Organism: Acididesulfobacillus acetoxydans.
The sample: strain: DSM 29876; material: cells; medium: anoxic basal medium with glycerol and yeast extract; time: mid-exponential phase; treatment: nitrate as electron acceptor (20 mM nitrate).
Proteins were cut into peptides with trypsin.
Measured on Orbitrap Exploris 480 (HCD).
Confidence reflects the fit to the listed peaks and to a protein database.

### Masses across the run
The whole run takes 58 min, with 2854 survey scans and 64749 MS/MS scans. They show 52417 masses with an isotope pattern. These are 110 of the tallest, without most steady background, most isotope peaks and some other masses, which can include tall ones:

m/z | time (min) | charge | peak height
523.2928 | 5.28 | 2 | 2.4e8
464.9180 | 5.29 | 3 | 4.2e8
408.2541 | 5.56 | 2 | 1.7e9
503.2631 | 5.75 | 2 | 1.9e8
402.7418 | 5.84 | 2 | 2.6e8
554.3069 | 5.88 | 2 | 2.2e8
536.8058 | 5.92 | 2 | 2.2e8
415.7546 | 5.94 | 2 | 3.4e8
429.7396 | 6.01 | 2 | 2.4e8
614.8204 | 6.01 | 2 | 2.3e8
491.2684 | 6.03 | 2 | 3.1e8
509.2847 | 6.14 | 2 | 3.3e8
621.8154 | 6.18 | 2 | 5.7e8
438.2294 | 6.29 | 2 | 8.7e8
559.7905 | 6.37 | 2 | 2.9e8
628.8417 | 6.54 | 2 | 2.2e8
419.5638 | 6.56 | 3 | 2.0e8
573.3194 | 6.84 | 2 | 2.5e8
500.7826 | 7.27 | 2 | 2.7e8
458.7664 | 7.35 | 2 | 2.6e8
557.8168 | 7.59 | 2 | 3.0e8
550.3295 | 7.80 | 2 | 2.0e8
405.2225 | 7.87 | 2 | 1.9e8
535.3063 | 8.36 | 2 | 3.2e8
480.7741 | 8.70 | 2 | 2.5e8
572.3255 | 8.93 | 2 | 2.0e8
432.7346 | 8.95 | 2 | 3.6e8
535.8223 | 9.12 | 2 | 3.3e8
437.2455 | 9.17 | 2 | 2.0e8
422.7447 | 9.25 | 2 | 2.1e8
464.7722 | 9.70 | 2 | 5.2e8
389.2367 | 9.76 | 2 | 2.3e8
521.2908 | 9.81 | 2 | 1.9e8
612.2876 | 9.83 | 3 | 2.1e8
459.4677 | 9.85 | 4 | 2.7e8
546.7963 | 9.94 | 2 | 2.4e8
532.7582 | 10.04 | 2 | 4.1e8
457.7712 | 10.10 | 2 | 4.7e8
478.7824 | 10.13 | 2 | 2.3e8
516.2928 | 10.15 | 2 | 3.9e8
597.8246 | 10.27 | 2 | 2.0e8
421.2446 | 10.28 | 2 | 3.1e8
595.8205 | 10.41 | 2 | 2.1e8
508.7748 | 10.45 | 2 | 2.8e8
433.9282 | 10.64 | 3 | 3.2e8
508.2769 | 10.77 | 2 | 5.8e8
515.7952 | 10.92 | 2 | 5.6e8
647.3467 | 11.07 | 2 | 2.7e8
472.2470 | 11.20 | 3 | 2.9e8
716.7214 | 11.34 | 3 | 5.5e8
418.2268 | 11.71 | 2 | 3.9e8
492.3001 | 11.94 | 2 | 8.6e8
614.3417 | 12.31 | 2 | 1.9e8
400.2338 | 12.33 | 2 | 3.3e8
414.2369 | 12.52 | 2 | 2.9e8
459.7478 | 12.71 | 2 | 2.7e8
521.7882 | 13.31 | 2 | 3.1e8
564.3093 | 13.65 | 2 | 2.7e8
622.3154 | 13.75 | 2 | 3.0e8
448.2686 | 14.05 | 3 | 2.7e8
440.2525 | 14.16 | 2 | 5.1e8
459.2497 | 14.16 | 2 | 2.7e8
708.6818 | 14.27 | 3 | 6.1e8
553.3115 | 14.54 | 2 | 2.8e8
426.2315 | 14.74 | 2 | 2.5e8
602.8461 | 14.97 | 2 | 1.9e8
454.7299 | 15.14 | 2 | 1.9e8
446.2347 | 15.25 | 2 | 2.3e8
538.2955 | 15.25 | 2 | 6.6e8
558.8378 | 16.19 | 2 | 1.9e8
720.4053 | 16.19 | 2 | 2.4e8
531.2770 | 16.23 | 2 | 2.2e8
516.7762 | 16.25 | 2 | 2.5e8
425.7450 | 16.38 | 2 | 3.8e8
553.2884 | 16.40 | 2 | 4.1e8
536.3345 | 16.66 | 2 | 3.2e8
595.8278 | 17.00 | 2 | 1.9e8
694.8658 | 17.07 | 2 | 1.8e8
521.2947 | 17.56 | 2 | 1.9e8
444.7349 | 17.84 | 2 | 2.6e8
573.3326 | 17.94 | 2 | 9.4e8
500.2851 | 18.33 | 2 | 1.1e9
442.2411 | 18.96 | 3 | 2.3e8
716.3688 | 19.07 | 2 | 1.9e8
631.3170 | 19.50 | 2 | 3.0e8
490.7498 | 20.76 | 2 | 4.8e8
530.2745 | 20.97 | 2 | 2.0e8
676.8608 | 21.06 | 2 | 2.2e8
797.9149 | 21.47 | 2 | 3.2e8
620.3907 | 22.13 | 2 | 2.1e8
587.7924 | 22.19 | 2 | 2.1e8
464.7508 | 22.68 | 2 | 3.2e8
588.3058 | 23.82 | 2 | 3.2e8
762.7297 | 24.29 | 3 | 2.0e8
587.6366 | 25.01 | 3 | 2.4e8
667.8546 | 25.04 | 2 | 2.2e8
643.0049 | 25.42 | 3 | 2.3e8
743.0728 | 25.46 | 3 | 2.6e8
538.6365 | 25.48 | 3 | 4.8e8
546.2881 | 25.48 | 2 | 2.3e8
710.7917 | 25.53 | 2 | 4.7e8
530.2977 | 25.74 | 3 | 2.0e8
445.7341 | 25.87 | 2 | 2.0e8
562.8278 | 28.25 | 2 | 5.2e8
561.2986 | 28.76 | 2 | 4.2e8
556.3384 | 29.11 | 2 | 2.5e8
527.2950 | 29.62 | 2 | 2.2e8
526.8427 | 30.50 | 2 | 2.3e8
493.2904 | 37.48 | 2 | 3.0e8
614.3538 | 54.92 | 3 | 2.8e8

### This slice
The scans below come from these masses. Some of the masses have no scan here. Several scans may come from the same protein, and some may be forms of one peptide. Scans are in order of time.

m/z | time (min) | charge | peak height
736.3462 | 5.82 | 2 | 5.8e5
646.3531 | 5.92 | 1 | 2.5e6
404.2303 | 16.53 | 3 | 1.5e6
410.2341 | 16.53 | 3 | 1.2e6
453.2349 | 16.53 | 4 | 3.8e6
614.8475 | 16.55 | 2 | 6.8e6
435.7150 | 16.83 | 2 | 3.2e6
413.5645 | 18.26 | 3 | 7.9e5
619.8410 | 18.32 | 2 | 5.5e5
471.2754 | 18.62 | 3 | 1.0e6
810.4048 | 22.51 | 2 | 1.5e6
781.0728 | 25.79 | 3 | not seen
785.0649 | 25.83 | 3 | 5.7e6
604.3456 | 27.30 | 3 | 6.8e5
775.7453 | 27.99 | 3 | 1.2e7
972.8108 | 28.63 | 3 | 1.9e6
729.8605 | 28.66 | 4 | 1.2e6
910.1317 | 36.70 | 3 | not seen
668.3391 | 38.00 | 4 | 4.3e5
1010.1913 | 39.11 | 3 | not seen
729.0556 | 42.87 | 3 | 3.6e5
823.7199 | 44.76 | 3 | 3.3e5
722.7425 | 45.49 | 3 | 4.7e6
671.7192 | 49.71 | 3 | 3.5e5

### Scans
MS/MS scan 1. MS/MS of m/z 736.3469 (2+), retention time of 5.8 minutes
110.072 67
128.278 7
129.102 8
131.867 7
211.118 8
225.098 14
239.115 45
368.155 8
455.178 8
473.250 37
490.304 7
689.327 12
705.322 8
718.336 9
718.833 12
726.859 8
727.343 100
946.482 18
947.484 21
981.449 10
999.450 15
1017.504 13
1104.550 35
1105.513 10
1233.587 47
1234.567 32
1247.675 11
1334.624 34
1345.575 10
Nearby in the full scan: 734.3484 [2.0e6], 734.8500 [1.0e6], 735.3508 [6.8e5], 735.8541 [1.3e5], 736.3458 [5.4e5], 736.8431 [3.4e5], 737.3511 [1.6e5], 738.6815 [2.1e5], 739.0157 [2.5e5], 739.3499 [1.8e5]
Peptide matches:
1) HTESGSAITDSPNR | 0.90
From: Sporulation stage II protein D, amidase enhancer LytB N-terminal (DEACI_2348, A0A8S0WYU4)
Annotated peaks: imm. H at 110.072; a2 at 211.118; b2 at 239.115; b3 at 368.155; y4 at 473.250; y6 at 689.327; parent-H2O++ at 727.343; b10-H2O at 981.449; b10 at 999.450; y10 at 1017.504; y11 at 1104.550; y12 at 1233.587; y13 at 1334.624

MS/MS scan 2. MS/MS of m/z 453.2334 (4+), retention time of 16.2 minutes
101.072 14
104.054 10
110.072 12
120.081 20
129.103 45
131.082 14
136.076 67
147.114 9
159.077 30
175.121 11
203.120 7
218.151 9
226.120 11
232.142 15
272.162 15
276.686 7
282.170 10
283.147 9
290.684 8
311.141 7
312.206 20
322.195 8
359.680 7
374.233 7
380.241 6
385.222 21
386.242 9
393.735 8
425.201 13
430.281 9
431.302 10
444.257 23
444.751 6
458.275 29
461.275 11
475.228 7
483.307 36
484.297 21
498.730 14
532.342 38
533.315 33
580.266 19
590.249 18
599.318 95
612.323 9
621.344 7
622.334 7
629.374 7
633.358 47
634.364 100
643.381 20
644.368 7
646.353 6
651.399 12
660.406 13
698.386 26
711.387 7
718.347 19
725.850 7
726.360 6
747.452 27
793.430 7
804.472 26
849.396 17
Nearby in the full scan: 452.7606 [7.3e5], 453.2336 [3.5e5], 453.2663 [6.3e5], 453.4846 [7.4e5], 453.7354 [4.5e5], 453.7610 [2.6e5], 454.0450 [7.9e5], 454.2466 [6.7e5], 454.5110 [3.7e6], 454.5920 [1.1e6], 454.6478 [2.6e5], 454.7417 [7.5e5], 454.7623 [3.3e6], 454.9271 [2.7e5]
Peptide matches:
1) LVRNPAYFMKDQDGR | 0.99
From: Periplasmic dipeptide transport protein (DEACI_3319, A0A8S0X6L4)
Annotated peaks: imm. Q at 101.072; imm. M at 104.054; imm. F at 120.081; imm. Y at 136.076; y1 at 175.121; y2 at 232.142; b5-NH3++ at 282.170; b5++ at 290.684; y6++ at 359.680; y7++ at 425.201; y4 at 475.228; b4 at 483.307; y8++ at 498.730; y9++ at 580.266; y5 at 590.249; b6-NH3 at 634.364; b6 at 651.399; y6 at 718.347; y7 at 849.396
Probable co-eluting peptide: RIDVDVQTGKVK, charge 3, m/z 453.27; its peaks: y1 at 147.114; b3 at 385.222; y4 at 431.302; b5 at 599.318; y6 at 660.406; b6 at 698.386

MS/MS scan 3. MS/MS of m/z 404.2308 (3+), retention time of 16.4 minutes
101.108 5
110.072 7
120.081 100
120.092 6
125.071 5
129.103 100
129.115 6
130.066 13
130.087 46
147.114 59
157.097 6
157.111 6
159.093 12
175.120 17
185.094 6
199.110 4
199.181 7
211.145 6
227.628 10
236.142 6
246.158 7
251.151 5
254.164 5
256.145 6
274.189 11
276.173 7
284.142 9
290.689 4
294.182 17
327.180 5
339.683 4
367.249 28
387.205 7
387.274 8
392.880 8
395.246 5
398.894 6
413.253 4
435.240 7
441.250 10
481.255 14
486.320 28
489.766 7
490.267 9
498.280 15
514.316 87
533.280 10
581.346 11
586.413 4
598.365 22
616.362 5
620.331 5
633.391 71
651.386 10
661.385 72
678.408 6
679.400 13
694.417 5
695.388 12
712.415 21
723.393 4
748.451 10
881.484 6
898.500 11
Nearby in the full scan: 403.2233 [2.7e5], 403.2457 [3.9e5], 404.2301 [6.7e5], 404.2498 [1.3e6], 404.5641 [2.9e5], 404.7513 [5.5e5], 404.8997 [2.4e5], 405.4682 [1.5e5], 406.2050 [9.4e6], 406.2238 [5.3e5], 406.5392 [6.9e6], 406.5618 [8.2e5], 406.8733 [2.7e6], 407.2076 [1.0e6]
Peptide matches:
1) KSPWNQT(-18.01)LVR | 0.90
From: Periplasmic dipeptide transport protein (DEACI_3319, A0A8S0X6L4)
Annotated peaks: a1 at 101.108; imm. R at 129.115; b3++ at 157.097; y1-H2O at 157.111; imm. W at 159.093; y1 at 175.120; b2-NH3 at 199.110; y2 at 274.189; y3 at 387.274; b4-H2O at 481.255; y8-NH3++ at 489.766; y8-NH3++ 13C at 490.267; y8++ at 498.280; y9-NH3++ at 533.280; y5-NH3 at 581.346; y5 at 598.365; y6-NH3 at 695.388; y6 at 712.415; y7 at 898.500

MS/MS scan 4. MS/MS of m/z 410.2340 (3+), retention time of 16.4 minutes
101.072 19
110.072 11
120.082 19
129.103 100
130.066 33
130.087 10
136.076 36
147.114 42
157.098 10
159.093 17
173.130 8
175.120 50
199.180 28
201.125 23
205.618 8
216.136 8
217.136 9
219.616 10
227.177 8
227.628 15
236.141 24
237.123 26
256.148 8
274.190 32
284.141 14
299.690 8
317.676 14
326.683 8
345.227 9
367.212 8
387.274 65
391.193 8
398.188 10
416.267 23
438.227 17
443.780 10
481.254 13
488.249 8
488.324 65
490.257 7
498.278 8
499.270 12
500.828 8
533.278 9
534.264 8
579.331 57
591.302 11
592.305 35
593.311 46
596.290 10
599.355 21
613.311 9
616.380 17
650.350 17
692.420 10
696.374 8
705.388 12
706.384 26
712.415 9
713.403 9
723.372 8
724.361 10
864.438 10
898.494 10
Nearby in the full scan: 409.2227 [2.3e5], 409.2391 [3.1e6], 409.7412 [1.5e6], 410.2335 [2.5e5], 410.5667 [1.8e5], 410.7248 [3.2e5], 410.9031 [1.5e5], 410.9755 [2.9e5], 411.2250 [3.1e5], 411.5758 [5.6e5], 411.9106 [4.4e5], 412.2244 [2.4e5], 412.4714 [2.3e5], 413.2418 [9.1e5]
Compared with scan 3, this peptide measures about 18.01 Da heavier. Shared peaks include that scan's b3++, y1, y2 and y3. Moved by the same mass: that scan's y5 to 616.380.
Peptide matches:
1) KSPWNQTLVR | 0.99
From: Periplasmic dipeptide transport protein (DEACI_3319, A0A8S0X6L4)
Annotated peaks: imm. Q at 101.072; b3++ at 157.098; imm. W at 159.093; y1 at 175.120; b2 at 216.136; y2 at 274.190; y5-H2O++ at 299.690; y3 at 387.274; internal PWN at 398.188; b4-H2O at 481.254; y4 at 488.324; y8-H2O++ at 498.278; b4 at 499.270; b5-NH3 at 596.290; y5-NH3 at 599.355; b5 at 613.311; y5 at 616.380; y6-H2O at 712.415; y6-NH3 at 713.403; y7-H2O at 898.494
Probable co-eluting peptide: GAIYAGIR, charge 2, m/z 410.74; its peaks: y3 at 345.227; y4 at 416.267; b6 at 533.278; y5 at 579.331

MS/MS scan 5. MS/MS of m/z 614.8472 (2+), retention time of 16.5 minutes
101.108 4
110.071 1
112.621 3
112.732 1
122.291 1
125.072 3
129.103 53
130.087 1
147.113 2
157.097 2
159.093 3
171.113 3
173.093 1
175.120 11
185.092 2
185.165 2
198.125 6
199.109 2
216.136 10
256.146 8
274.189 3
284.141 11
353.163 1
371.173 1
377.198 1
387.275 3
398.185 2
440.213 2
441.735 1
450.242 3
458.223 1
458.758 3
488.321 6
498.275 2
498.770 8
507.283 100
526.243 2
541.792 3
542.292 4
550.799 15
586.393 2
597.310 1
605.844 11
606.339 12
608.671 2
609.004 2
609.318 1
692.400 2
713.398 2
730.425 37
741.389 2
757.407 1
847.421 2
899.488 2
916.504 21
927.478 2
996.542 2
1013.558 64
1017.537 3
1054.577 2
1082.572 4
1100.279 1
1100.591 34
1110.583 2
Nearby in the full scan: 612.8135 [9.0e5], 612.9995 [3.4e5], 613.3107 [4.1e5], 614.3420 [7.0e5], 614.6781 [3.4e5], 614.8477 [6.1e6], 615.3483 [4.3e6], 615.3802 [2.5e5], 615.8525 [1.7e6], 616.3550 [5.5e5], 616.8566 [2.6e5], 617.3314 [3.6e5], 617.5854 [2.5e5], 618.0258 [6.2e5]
The same neutral mass as scan 4, in a different charge state and at about the same time. Shared peaks include scan 4's b2, y1, y2, y3 and y4.
Peptide matches:
1) KSPWNQTLVR | 0.99
From: Periplasmic dipeptide transport protein (DEACI_3319, A0A8S0X6L4)
Annotated peaks: a1 at 101.108; internal SP-CO at 157.097; imm. W at 159.093; y1 at 175.120; internal SP at 185.092; b2-H2O at 198.125; b2-NH3 at 199.109; b2 at 216.136; internal PW-CO at 256.146; y2 at 274.189; internal PW at 284.141; internal SPW-H2O at 353.163; internal SPW at 371.173; y3 at 387.275; internal PWN at 398.185; y7-NH3++ at 450.242; y7++ at 458.758; y4 at 488.321; y8-H2O++ at 498.275; y8-NH3++ at 498.770; y8++ at 507.283; internal PWNQ at 526.243; y9-H2O++ at 541.792; y9++ at 550.799; parent-H2O++ at 605.844; parent-NH3++ at 606.339; y6-NH3 at 713.398; y6 at 730.425; y7 at 916.504; y8 at 1013.558; b9 at 1054.577; y9-H2O at 1082.572; y9 at 1100.591

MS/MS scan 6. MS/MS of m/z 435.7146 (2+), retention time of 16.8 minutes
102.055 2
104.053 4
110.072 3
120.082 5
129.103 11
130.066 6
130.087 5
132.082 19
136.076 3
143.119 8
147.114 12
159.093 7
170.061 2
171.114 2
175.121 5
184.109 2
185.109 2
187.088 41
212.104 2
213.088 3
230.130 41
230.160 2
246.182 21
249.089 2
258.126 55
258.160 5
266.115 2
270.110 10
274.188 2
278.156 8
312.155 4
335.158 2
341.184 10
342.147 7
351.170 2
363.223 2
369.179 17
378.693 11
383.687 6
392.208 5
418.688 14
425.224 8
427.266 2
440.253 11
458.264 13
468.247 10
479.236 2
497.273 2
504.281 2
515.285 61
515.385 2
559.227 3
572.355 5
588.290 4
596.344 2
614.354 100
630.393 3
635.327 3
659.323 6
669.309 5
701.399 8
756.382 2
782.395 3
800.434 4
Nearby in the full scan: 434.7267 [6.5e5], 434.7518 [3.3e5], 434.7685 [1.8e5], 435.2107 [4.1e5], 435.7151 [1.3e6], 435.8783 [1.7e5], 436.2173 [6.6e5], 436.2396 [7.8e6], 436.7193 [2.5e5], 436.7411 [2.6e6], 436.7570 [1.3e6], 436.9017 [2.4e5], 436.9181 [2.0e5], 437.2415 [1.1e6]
Peptide matches:
1) NPAYFMK | 0.90
From: Periplasmic dipeptide transport protein (DEACI_3319, A0A8S0X6L4)
Annotated peaks: imm. M at 104.053; imm. F at 120.082; y1-H2O at 129.103; y1-NH3 at 130.087; imm. Y at 136.076; y1 at 147.114; a2 at 184.109; b2 at 212.104; b3-NH3 at 266.115; y2 at 278.156; y6++ at 378.693; y3 at 425.224; y4 at 588.290; y5 at 659.323; y6 at 756.382
Probable co-eluting peptide: AWVGPDVK, charge 2, m/z 436.24; its peaks: y2 at 246.182; b2 at 258.126; y4 at 458.264; y5 at 515.285; y6 at 614.354; y7 at 800.434

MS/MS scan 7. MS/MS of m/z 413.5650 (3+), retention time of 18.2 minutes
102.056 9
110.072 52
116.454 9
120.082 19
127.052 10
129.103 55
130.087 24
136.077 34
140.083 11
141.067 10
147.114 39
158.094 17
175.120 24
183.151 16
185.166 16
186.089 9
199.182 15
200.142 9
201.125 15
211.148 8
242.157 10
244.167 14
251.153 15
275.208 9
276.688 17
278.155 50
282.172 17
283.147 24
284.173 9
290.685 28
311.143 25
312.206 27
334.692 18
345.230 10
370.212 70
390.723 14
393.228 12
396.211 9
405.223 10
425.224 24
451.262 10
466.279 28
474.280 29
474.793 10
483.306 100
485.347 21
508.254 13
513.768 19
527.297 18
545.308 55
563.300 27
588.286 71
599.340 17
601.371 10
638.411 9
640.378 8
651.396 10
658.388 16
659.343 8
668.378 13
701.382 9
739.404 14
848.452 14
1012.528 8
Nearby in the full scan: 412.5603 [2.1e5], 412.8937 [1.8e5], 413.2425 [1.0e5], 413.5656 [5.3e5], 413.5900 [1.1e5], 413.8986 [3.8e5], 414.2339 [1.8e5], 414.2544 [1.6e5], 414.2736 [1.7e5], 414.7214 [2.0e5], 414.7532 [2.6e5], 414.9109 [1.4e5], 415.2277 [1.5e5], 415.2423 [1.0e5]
Compared with scan 6, this peptide measures about 368.26 Da heavier. The peaks in common include that scan's y1, y2, y3 and y4.
Peptide matches:
1) LVRNPAYFMK | 0.99
From: Periplasmic dipeptide transport protein (DEACI_3319, A0A8S0X6L4)
Annotated peaks: imm. F at 120.082; y1-H2O at 129.103; y1-NH3 at 130.087; imm. Y at 136.077; y1 at 147.114; a2 at 185.166; b4++ at 242.157; y2 at 278.155; b5-NH3++ at 282.172; b5++ at 290.685; y3 at 425.224; b4-NH3 at 466.279; b4 at 483.306; y8++ at 513.768; y9++ at 563.300; y4 at 588.286; b6 at 651.396

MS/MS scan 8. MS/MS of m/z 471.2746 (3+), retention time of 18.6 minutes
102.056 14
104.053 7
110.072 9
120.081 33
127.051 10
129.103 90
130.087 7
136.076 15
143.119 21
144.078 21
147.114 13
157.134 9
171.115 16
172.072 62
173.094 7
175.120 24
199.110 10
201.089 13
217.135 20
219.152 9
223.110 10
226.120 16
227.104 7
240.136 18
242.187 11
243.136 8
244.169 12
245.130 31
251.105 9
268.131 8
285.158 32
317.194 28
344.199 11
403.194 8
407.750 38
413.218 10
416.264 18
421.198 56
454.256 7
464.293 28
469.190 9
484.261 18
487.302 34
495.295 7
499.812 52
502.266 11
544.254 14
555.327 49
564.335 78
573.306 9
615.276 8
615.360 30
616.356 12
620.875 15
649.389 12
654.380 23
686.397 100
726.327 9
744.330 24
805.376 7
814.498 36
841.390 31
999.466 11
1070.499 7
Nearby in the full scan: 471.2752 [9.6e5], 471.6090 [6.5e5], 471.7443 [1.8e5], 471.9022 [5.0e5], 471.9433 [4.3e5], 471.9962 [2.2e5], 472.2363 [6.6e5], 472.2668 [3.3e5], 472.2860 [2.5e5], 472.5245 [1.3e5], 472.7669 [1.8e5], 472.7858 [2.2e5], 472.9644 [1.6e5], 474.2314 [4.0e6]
Peptide matches:
1) NGLEALKAQAVAAR | 0.99
From: Sporulation stage II protein D, amidase enhancer LytB N-terminal (DEACI_2348, A0A8S0WYU4)
Annotated peaks: imm. E at 102.056; internal GL-CO at 143.119; a2 at 144.078; internal GL at 171.115; b2 at 172.072; internal EA-CO at 173.094; y1 at 175.120; internal EA at 201.089; internal LK at 242.187; internal LE at 243.136; b3-NH3 at 268.131; b3 at 285.158; y3 at 317.194; y8++ at 407.750; y4 at 416.264; b9-H2O++ at 454.256; y9++ at 464.293; y5 at 487.302; y10++ at 499.812; y11-H2O++ at 555.327; y11++ at 564.335; y6 at 615.360; y12++ at 620.875; y13++ at 649.389; y7 at 686.397; y8 at 814.498

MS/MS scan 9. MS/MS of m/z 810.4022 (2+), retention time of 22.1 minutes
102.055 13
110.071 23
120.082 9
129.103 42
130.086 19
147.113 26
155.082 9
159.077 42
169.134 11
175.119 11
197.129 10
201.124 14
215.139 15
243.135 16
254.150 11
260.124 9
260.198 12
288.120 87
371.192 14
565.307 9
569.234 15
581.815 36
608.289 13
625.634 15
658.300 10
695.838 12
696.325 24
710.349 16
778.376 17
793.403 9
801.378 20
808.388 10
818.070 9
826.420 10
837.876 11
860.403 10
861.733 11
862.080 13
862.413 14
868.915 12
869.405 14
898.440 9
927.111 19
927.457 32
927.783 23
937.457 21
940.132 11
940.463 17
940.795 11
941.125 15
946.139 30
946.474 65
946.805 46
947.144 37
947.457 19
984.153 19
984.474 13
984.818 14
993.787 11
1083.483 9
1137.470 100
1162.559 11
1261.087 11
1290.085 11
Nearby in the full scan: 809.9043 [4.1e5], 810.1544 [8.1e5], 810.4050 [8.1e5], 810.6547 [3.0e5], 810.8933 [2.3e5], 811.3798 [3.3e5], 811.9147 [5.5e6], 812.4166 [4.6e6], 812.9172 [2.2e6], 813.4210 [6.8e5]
Peptide matches: unknown

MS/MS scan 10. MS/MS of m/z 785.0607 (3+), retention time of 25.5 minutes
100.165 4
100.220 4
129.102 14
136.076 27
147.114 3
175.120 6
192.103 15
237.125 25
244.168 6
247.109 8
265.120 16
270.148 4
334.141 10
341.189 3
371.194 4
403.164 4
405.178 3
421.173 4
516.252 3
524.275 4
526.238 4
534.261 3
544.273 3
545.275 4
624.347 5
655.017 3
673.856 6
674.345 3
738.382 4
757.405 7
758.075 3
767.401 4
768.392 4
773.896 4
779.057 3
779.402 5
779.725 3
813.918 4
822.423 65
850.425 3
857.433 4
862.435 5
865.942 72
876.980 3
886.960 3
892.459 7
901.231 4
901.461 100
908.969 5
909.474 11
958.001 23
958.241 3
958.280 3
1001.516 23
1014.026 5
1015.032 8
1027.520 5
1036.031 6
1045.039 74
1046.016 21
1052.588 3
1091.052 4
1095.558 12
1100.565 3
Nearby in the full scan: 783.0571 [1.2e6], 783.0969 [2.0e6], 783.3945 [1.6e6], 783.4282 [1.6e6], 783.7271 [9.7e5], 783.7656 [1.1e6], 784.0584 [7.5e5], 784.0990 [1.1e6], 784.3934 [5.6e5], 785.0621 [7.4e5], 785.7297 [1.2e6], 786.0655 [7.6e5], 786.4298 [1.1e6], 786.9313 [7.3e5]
Peptide matches:
1) YTSSLASPAELSQRPMGTGPFR | 0.99
From: Periplasmic dipeptide transport protein (DEACI_3319, A0A8S0X6L4)
Annotated peaks: imm. Y at 136.076; y1 at 175.120; a2 at 237.125; b2-H2O at 247.109; b2 at 265.120; b3-H2O at 334.141; b4-H2O at 421.173; b5-H2O at 534.261; y12++ at 673.856; y13++ at 738.382; y14++ at 773.896; parent-H2O+++ at 779.057; y15-NH3++ at 813.918; y15++ at 822.423; y16-NH3++ at 857.433; y8 at 862.435; y16++ at 865.942; y17-H2O++ at 892.459; y17++ at 901.461; y18++ at 958.001; y19++ at 1001.516; y20-H2O++ at 1036.031; y20++ at 1045.039; y21++ at 1095.558

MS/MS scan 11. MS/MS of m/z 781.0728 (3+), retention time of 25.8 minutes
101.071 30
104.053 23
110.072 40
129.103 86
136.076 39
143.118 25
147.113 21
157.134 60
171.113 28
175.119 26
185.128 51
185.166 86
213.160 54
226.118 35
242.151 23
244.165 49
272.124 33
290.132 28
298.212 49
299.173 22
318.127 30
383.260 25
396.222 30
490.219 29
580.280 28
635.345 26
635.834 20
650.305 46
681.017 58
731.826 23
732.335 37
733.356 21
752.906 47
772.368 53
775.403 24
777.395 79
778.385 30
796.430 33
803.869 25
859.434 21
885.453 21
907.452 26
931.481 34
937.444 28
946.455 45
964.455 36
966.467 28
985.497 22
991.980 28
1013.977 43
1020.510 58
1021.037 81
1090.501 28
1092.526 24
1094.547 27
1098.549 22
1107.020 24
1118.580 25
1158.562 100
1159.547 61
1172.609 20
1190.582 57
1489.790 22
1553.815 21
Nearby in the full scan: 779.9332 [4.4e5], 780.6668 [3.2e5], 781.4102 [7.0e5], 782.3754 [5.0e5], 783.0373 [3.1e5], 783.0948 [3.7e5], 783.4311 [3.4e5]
Peptide matches:
1) ALLAQAGYPQGLPGEHAM(+15.99)IYPK | 0.90
From: Periplasmic dipeptide transport protein (DEACI_3319, A0A8S0X6L4)
Annotated peaks: imm. Q at 101.071; imm. M at 104.053; imm. H at 110.072; y1-H2O at 129.103; imm. Y at 136.076; y1 at 147.113; a2 at 157.134; b2 at 185.128; y2 at 244.165; b3 at 298.212; internal QGL at 299.173; internal PQGL at 396.222; parent-NH3+++ at 775.403; y14++ at 777.395; y19-NH3++ at 1013.977; y10 at 1158.562

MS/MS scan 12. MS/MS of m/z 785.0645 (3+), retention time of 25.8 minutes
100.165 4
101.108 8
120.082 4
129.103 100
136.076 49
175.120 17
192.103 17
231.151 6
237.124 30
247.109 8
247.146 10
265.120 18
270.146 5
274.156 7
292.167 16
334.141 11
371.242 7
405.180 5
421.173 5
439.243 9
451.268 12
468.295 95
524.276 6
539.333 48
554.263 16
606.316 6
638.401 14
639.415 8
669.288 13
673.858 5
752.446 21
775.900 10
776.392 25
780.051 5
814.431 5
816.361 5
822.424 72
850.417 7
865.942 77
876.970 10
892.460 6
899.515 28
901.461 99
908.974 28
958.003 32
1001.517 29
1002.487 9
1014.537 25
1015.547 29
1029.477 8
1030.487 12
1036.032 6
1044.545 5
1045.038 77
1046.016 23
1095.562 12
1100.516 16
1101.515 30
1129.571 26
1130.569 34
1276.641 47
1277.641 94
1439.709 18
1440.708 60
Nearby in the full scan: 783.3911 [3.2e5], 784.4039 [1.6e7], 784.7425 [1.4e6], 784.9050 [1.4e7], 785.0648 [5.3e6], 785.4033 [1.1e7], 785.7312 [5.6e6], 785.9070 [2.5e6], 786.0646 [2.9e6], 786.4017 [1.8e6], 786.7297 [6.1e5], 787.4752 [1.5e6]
Same precursor as scan 10 and at about the same time. The peaks in common include scan 10's y12++, y15++, y16++, y17++, y18++, y19++, y20++ and y21++.
Peptide matches:
1) YTSSLASPAELSQRPMGTGPFR | 0.90
From: Periplasmic dipeptide transport protein (DEACI_3319, A0A8S0X6L4)
Annotated peaks: imm. F at 120.082; imm. Y at 136.076; y1 at 175.120; a2 at 237.124; b2-H2O at 247.109; b2 at 265.120; b3-H2O at 334.141; b4-H2O at 421.173; y12++ at 673.858; y15++ at 822.424; y16++ at 865.942; y17-H2O++ at 892.460; y17++ at 901.461; y18++ at 958.003; y19++ at 1001.517; y20-H2O++ at 1036.032; y20++ at 1045.038; y21++ at 1095.562; y10-NH3 at 1129.571; y10-NH3 13C at 1130.569
Probable co-eluting peptide: KYFDDFNVAPPVR, charge 2, m/z 784.40; its peaks: b2 at 292.167; y3 at 371.242; y4 at 468.295; y5 at 539.333; b4 at 554.263; y6 at 638.401; b5 at 669.288; y7 at 752.446; b6 at 816.361; y8 at 899.515; y9 at 1014.537; b8 at 1029.477; b9 at 1100.516; y11 at 1276.641; y12 at 1439.709

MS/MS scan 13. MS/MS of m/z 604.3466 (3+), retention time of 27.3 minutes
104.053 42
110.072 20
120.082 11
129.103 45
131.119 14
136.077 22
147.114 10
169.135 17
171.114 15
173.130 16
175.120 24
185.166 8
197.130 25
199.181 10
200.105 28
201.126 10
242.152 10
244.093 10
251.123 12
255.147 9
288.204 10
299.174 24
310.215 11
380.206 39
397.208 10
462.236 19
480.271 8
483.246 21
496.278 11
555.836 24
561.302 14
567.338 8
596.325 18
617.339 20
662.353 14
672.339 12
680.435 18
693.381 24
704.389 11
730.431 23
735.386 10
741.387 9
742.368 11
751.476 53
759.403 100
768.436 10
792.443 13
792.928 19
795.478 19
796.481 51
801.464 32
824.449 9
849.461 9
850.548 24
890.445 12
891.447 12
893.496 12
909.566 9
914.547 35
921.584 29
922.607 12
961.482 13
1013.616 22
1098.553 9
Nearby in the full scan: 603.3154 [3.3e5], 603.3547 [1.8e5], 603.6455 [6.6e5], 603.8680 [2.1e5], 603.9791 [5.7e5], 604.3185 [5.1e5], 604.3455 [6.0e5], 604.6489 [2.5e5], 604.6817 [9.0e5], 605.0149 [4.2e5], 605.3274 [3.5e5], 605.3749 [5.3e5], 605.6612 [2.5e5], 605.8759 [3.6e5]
Peptide matches:
1) KIIPDLAVAMPTVSNGGK | 0.99
From: Periplasmic dipeptide transport protein (DEACI_3319, A0A8S0X6L4)
Annotated peaks: imm. M at 104.053; y1-H2O at 129.103; y1 at 147.114; b3-H2O++ at 169.135; internal AVA at 242.152; y8++ at 380.206; internal PDLA at 397.208; y5 at 462.236; internal PDLAV at 496.278; y6 at 561.302; y7 at 662.353; b6 at 680.435; y8-H2O at 741.387; y8-NH3 at 742.368; b7 at 751.476; y8 at 759.403; b17-NH3++ at 824.449; b8 at 850.548; y9 at 890.445; y9 13C at 891.447; b9 at 921.584; y10 at 961.482

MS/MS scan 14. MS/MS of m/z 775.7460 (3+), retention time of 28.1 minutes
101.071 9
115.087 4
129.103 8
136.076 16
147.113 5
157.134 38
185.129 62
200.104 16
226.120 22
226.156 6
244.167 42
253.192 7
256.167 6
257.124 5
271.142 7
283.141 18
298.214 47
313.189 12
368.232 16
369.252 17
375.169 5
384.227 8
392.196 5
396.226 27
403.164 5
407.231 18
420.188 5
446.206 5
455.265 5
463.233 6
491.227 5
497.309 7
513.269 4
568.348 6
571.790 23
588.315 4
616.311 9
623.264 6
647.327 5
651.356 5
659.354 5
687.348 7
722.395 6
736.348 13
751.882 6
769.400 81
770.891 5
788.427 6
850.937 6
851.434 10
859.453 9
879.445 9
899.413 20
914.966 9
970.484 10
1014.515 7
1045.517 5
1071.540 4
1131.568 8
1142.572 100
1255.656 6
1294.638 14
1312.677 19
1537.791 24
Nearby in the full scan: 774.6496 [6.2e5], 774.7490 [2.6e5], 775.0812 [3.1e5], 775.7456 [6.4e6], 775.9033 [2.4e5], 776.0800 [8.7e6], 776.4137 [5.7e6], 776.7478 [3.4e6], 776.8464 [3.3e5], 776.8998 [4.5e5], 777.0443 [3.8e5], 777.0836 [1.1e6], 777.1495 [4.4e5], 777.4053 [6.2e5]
Against scan 11, the neutral mass is about 15.98 Da lighter. The peaks in common include scan 11's b2, b3, y1 and y2. Shifted by that mass, divided by the ion's charge: that scan's y10 to 1142.572, y14++ to 769.400.
Peptide matches:
1) ALLAQAGYPQGLPGEHAMIYPK | 0.99
From: Periplasmic dipeptide transport protein (DEACI_3319, A0A8S0X6L4)
Annotated peaks: imm. Q at 101.071; y1-H2O at 129.103; imm. Y at 136.076; y1 at 147.113; a2 at 157.134; b2 at 185.129; internal AQ at 200.104; internal PQ at 226.120; y2-H2O at 226.156; y2 at 244.167; internal QAG at 257.124; internal AQA at 271.142; internal PQG at 283.141; b3 at 298.214; internal LAQ at 313.189; b4 at 369.252; internal LAQA at 384.227; internal PQGL at 396.226; y3 at 407.231; internal QAGY at 420.188; internal GYPQ at 446.206; b5 at 497.309; b6 at 568.348; y10++ at 571.790; internal PGEHAM at 623.264; y5 at 651.356; y6 at 722.395; y14++ at 769.400; b8 at 788.427; y15++ at 850.937; y15++ 13C at 851.434; y7 at 859.453; y16++ at 879.445; y17++ at 914.966; y8-H2O at 970.484; y19++ at 1014.515; y9 at 1045.517; y10 at 1142.572; y11 at 1255.656; y12 at 1312.677; y14 at 1537.791

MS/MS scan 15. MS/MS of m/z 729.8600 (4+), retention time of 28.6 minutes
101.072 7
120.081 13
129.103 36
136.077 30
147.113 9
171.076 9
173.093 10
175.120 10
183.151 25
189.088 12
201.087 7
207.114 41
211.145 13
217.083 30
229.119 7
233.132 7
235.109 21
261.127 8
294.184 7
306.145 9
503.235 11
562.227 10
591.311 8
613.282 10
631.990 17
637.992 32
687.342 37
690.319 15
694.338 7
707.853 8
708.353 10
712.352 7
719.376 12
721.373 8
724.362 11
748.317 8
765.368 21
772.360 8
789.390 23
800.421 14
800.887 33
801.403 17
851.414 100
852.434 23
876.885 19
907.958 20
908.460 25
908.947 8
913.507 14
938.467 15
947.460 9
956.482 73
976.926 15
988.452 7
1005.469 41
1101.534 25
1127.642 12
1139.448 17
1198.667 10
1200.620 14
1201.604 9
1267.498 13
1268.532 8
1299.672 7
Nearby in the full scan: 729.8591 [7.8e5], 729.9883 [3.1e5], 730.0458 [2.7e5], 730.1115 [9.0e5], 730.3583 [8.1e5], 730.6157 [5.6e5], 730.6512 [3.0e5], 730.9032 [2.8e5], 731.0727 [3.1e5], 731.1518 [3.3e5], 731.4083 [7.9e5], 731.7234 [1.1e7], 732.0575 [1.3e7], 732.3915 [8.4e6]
Peptide matches:
1) TDVKFQNGDPLTADDVVYSFNREASK | 0.99
From: Periplasmic dipeptide transport protein (DEACI_3319, A0A8S0X6L4)
Annotated peaks: imm. Q at 101.072; imm. F at 120.081; y1-H2O at 129.103; imm. Y at 136.077; y1 at 147.113; internal TA at 173.093; internal PL-CO at 183.151; a2 at 189.088; internal EA at 201.087; internal SF-CO at 207.114; internal PL at 211.145; b2 at 217.083; internal SF at 235.109; b9++ at 503.235; b5 at 591.311; internal PLTADD at 613.282; y17+++ at 637.992; y6-NH3 at 687.342; y12++ at 707.853; y12++ 13C at 708.353; b6 at 719.376; y13++ at 765.368; y14++ at 800.887; y15++ at 851.414; y16++ at 907.958; y16++ 13C at 908.460; y8 at 938.467; y17++ at 956.482; b9-NH3 at 988.452; b9 at 1005.469; y9 at 1101.534; y10 at 1200.620; y11 at 1299.672

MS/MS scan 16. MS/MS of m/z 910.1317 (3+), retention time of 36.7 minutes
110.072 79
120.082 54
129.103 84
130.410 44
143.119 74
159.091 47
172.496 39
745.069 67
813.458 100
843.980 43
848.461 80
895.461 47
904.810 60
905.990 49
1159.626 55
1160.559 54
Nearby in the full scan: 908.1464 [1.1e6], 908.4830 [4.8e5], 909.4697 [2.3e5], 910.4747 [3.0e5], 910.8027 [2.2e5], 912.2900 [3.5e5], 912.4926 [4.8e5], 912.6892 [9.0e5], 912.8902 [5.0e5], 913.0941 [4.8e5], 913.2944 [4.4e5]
Peptide matches: none found

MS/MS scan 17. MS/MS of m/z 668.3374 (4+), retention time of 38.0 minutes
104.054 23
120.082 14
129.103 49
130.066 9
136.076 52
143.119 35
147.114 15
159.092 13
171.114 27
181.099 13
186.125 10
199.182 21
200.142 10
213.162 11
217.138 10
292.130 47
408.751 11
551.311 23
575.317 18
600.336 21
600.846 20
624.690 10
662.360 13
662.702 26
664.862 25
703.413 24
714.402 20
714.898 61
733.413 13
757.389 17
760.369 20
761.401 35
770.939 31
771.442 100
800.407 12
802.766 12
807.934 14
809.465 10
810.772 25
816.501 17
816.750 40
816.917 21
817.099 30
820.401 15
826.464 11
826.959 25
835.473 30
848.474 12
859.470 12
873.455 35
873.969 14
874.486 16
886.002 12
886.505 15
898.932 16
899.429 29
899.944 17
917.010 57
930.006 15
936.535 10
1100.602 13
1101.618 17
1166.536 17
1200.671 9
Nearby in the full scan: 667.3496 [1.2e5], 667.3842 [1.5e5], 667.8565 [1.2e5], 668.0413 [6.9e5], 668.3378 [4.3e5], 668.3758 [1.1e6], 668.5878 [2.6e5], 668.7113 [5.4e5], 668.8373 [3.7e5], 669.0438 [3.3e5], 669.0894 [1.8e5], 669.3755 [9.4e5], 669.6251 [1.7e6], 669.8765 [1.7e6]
Peptide matches:
1) KLDFAWIPTADFVNTMNDANMKK | 0.90
From: Periplasmic dipeptide transport protein (DEACI_3319, A0A8S0X6L4)
Annotated peaks: imm. M at 104.054; imm. F at 120.082; y1-H2O at 129.103; y1 at 147.114; imm. W at 159.092; b5 at 575.317; b6 at 761.401; y7 at 820.401; b7 at 874.486; y16++ at 898.932; y16++ 13C at 899.429; y10 at 1166.536

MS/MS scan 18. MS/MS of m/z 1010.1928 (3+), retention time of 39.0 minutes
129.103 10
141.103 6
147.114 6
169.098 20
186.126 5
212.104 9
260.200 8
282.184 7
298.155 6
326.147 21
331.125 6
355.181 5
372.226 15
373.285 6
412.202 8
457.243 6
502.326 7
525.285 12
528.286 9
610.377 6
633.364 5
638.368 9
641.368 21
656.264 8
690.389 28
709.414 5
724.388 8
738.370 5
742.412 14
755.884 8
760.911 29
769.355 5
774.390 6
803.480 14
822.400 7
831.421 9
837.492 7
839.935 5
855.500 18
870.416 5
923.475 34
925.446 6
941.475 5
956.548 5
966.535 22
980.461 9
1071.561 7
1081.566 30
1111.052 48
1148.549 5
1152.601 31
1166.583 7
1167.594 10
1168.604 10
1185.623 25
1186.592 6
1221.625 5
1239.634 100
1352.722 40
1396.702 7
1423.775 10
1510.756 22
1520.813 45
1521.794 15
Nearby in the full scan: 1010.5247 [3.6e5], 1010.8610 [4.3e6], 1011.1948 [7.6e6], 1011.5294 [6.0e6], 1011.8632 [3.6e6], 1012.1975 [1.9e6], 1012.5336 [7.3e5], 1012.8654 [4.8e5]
Peptide matches:
1) AVPAWGILPPNMPGYLANPAGYKYDPQK | 0.90
From: Periplasmic dipeptide transport protein (DEACI_3319, A0A8S0X6L4)
Annotated peaks: y1-H2O at 129.103; y1 at 147.114; y3 at 372.226; b5 at 525.285; y7-H2O at 923.475; y7 at 941.475; y20++ at 1111.052; y10 at 1166.583; y21++ at 1167.594
Probable co-eluting peptide: GGKVDALTITDNPGGNPAISADYLGMEILK, charge 3, m/z 1010.86; its peaks: y2 at 260.200; y3 at 373.285; b5 at 457.243; y4 at 502.326; y5 at 633.364; b7 at 641.368; y6 at 690.389; b8 at 742.412; y7 at 803.480; b9 at 855.500; b10 at 956.548; y8 at 966.535; y9 at 1081.566; y10 at 1152.601; b12 at 1185.623; y11 at 1239.634; y12 at 1352.722; b16 at 1510.756; y14 at 1520.813

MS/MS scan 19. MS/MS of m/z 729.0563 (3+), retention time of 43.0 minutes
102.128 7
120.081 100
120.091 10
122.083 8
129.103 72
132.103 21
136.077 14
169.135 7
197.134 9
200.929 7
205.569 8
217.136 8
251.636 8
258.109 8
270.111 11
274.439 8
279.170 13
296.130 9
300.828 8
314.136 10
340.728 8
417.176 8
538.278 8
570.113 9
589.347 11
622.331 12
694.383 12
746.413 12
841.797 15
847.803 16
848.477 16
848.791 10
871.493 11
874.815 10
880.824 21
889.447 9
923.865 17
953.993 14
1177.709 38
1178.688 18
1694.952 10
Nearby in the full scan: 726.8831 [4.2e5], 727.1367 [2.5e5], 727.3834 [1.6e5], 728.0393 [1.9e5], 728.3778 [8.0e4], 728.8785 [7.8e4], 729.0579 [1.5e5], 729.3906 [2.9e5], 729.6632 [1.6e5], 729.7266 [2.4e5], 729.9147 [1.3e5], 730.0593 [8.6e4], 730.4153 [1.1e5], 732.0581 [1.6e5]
Peptide matches:
1) TKYTSLKELLPESFGPDFL | 0.60
From: Cytidine deaminase (DEACI_1279, A0A8S0WAI2), if the peptide is right
Annotated peaks: imm. F at 120.081; y1 at 132.103; imm. Y at 136.077; internal GPD at 270.111; y2 at 279.170; internal PES at 314.136; internal FGPD at 417.176; b10++ at 589.347; b6 at 694.383; b17++ at 953.993

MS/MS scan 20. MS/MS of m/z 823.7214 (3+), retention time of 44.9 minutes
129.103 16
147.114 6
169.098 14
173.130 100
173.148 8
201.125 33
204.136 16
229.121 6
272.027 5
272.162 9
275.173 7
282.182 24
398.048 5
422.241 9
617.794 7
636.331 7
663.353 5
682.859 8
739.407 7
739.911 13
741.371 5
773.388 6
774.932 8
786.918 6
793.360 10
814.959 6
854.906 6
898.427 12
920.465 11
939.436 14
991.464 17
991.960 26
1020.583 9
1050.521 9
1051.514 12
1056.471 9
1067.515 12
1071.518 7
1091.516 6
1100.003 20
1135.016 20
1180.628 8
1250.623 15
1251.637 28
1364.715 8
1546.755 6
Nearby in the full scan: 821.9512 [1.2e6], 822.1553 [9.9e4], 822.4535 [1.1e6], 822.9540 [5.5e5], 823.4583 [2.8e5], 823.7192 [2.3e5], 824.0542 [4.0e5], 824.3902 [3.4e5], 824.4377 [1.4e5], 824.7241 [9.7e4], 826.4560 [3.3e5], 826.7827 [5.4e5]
Peptide matches:
1) SIASEGESYFSMIKGMDDVFAGK | 0.99
From: Periplasmic dipeptide transport protein (DEACI_3319, A0A8S0X6L4)
Annotated peaks: y1-H2O at 129.103; y1 at 147.114; a2 at 173.130; b2 at 201.125; y2 at 204.136; b3 at 272.162; y3 at 275.173; y4 at 422.241; y6 at 636.331; y14++ at 773.388; y15++ at 854.906; y16++ at 898.427; y9 at 939.436; y18++ at 991.464; y18++ 13C at 991.960; y10 at 1067.515; y21++ at 1135.016; y11 at 1180.628

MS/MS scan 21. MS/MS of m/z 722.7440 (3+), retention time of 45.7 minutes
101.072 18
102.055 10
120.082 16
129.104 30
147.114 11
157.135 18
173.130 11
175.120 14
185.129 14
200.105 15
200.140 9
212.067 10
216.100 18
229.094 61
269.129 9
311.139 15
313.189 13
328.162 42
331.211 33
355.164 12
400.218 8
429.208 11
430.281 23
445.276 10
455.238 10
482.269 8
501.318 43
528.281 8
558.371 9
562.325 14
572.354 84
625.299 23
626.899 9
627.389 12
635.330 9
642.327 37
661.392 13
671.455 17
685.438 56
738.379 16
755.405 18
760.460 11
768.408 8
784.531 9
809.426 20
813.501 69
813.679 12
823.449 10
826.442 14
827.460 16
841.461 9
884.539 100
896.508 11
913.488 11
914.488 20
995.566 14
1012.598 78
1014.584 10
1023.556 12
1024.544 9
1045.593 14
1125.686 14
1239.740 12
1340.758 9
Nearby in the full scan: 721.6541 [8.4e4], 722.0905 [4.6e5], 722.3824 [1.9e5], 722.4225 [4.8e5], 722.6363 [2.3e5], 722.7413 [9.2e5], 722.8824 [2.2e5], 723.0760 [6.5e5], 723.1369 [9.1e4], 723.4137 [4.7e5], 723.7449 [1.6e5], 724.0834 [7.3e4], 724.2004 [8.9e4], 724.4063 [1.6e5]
Peptide matches:
1) NNVTNVLATNIQAQLAAVGVR | 0.99
From: Periplasmic dipeptide transport protein (DEACI_3319, A0A8S0X6L4)
Annotated peaks: imm. Q at 101.072; internal LA-CO at 157.135; y1 at 175.120; internal LA at 185.129; internal QA at 200.105; b2-NH3 at 212.067; internal TN at 216.100; b2 at 229.094; b3-NH3 at 311.139; internal IQA at 313.189; b3 at 328.162; y3 at 331.211; internal LATN at 400.218; b4 at 429.208; y4 at 430.281; y5 at 501.318; y6 at 572.354; b6-NH3 at 625.299; b6 at 642.327; y7 at 685.438; b7-NH3 at 738.379; b7 at 755.405; b8-NH3 at 809.426; y8 at 813.501; b8 at 826.442; y9 at 884.539; y10-NH3 at 995.566; y10 at 1012.598; y11 at 1125.686; y12 at 1239.740; y13 at 1340.758

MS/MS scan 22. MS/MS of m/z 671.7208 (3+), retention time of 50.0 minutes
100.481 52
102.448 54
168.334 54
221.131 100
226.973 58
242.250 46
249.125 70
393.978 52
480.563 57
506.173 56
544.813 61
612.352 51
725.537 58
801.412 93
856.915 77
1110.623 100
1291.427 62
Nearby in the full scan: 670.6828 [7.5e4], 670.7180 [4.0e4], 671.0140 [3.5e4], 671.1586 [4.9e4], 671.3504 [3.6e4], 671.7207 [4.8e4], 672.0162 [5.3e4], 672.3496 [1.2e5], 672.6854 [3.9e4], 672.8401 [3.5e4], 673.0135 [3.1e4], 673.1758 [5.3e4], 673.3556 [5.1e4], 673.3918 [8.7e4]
Peptide matches:
1) TFLDVLTIPYAYILDKK | 0.60
From: Periplasmic dipeptide transport protein (DEACI_3319, A0A8S0X6L4), if the peptide is right
Annotated peaks: a2 at 221.131; b2 at 249.125; y10++ at 612.352; y9 at 1110.623

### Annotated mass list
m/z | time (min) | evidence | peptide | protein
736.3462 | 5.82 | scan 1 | HTESGSAITDSPNR | Sporulation stage II protein D, amidase enhancer LytB N-terminal (A0A8S0WYU4)
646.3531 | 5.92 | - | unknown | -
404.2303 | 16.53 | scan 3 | KSPWNQT(-18.01)LVR | Periplasmic dipeptide transport protein (A0A8S0X6L4)
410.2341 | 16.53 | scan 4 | KSPWNQTLVR | Periplasmic dipeptide transport protein (A0A8S0X6L4)
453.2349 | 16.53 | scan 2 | LVRNPAYFMKDQDGR | Periplasmic dipeptide transport protein (A0A8S0X6L4)
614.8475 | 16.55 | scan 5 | KSPWNQTLVR | Periplasmic dipeptide transport protein (A0A8S0X6L4)
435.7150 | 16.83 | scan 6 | NPAYFMK | Periplasmic dipeptide transport protein (A0A8S0X6L4)
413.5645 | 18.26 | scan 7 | LVRNPAYFMK | Periplasmic dipeptide transport protein (A0A8S0X6L4)
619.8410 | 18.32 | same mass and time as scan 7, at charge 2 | LVRNPAYFMK | Periplasmic dipeptide transport protein (A0A8S0X6L4)
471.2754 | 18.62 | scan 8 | NGLEALKAQAVAAR | Sporulation stage II protein D, amidase enhancer LytB N-terminal (A0A8S0WYU4)
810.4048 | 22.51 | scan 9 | unknown | -
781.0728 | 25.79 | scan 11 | ALLAQAGYPQGLPGEHAM(+15.99)IYPK | Periplasmic dipeptide transport protein (A0A8S0X6L4)
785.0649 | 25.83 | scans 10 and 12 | YTSSLASPAELSQRPMGTGPFR | Periplasmic dipeptide transport protein (A0A8S0X6L4)
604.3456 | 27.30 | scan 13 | KIIPDLAVAMPTVSNGGK | Periplasmic dipeptide transport protein (A0A8S0X6L4)
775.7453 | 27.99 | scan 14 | ALLAQAGYPQGLPGEHAMIYPK | Periplasmic dipeptide transport protein (A0A8S0X6L4)
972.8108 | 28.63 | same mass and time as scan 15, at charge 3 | TDVKFQNGDPLTADDVVYSFNREASK | Periplasmic dipeptide transport protein (A0A8S0X6L4)
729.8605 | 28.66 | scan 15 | TDVKFQNGDPLTADDVVYSFNREASK | Periplasmic dipeptide transport protein (A0A8S0X6L4)
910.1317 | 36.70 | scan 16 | unknown | -
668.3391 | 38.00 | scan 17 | KLDFAWIPTADFVNTMNDANMKK | Periplasmic dipeptide transport protein (A0A8S0X6L4)
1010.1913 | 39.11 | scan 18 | AVPAWGILPPNMPGYLANPAGYKYDPQK | Periplasmic dipeptide transport protein (A0A8S0X6L4)
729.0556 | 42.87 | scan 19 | TKYTSLKELLPESFGPDFL (uncertain) | Cytidine deaminase (A0A8S0WAI2), if the peptide is right
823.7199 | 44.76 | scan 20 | SIASEGESYFSMIKGMDDVFAGK | Periplasmic dipeptide transport protein (A0A8S0X6L4)
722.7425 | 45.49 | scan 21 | NNVTNVLATNIQAQLAAVGVR | Periplasmic dipeptide transport protein (A0A8S0X6L4)
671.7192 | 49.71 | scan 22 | TFLDVLTIPYAYILDKK (uncertain) | Periplasmic dipeptide transport protein (A0A8S0X6L4), if the peptide is right

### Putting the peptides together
- Scans 1 and 8: 2 peptides of Sporulation stage II protein D, amidase enhancer LytB N-terminal (DEACI_2348, A0A8S0WYU4). These scans cover residues 158-171 and 177-190 of its 435 residues.
- Scans 2, 3, 4, 5, 6, 7, 10, 11, 12, 13, 14, 15, 17, 18, 20 and 21: 12 peptides of Periplasmic dipeptide transport protein (DEACI_3319, A0A8S0X6L4). These scans cover residues 92-109, 117-165, 207-228, 240-254, 281-303, 322-331, 351-378 and 381-423 of its 561 residues. Scan 22 may belong here too.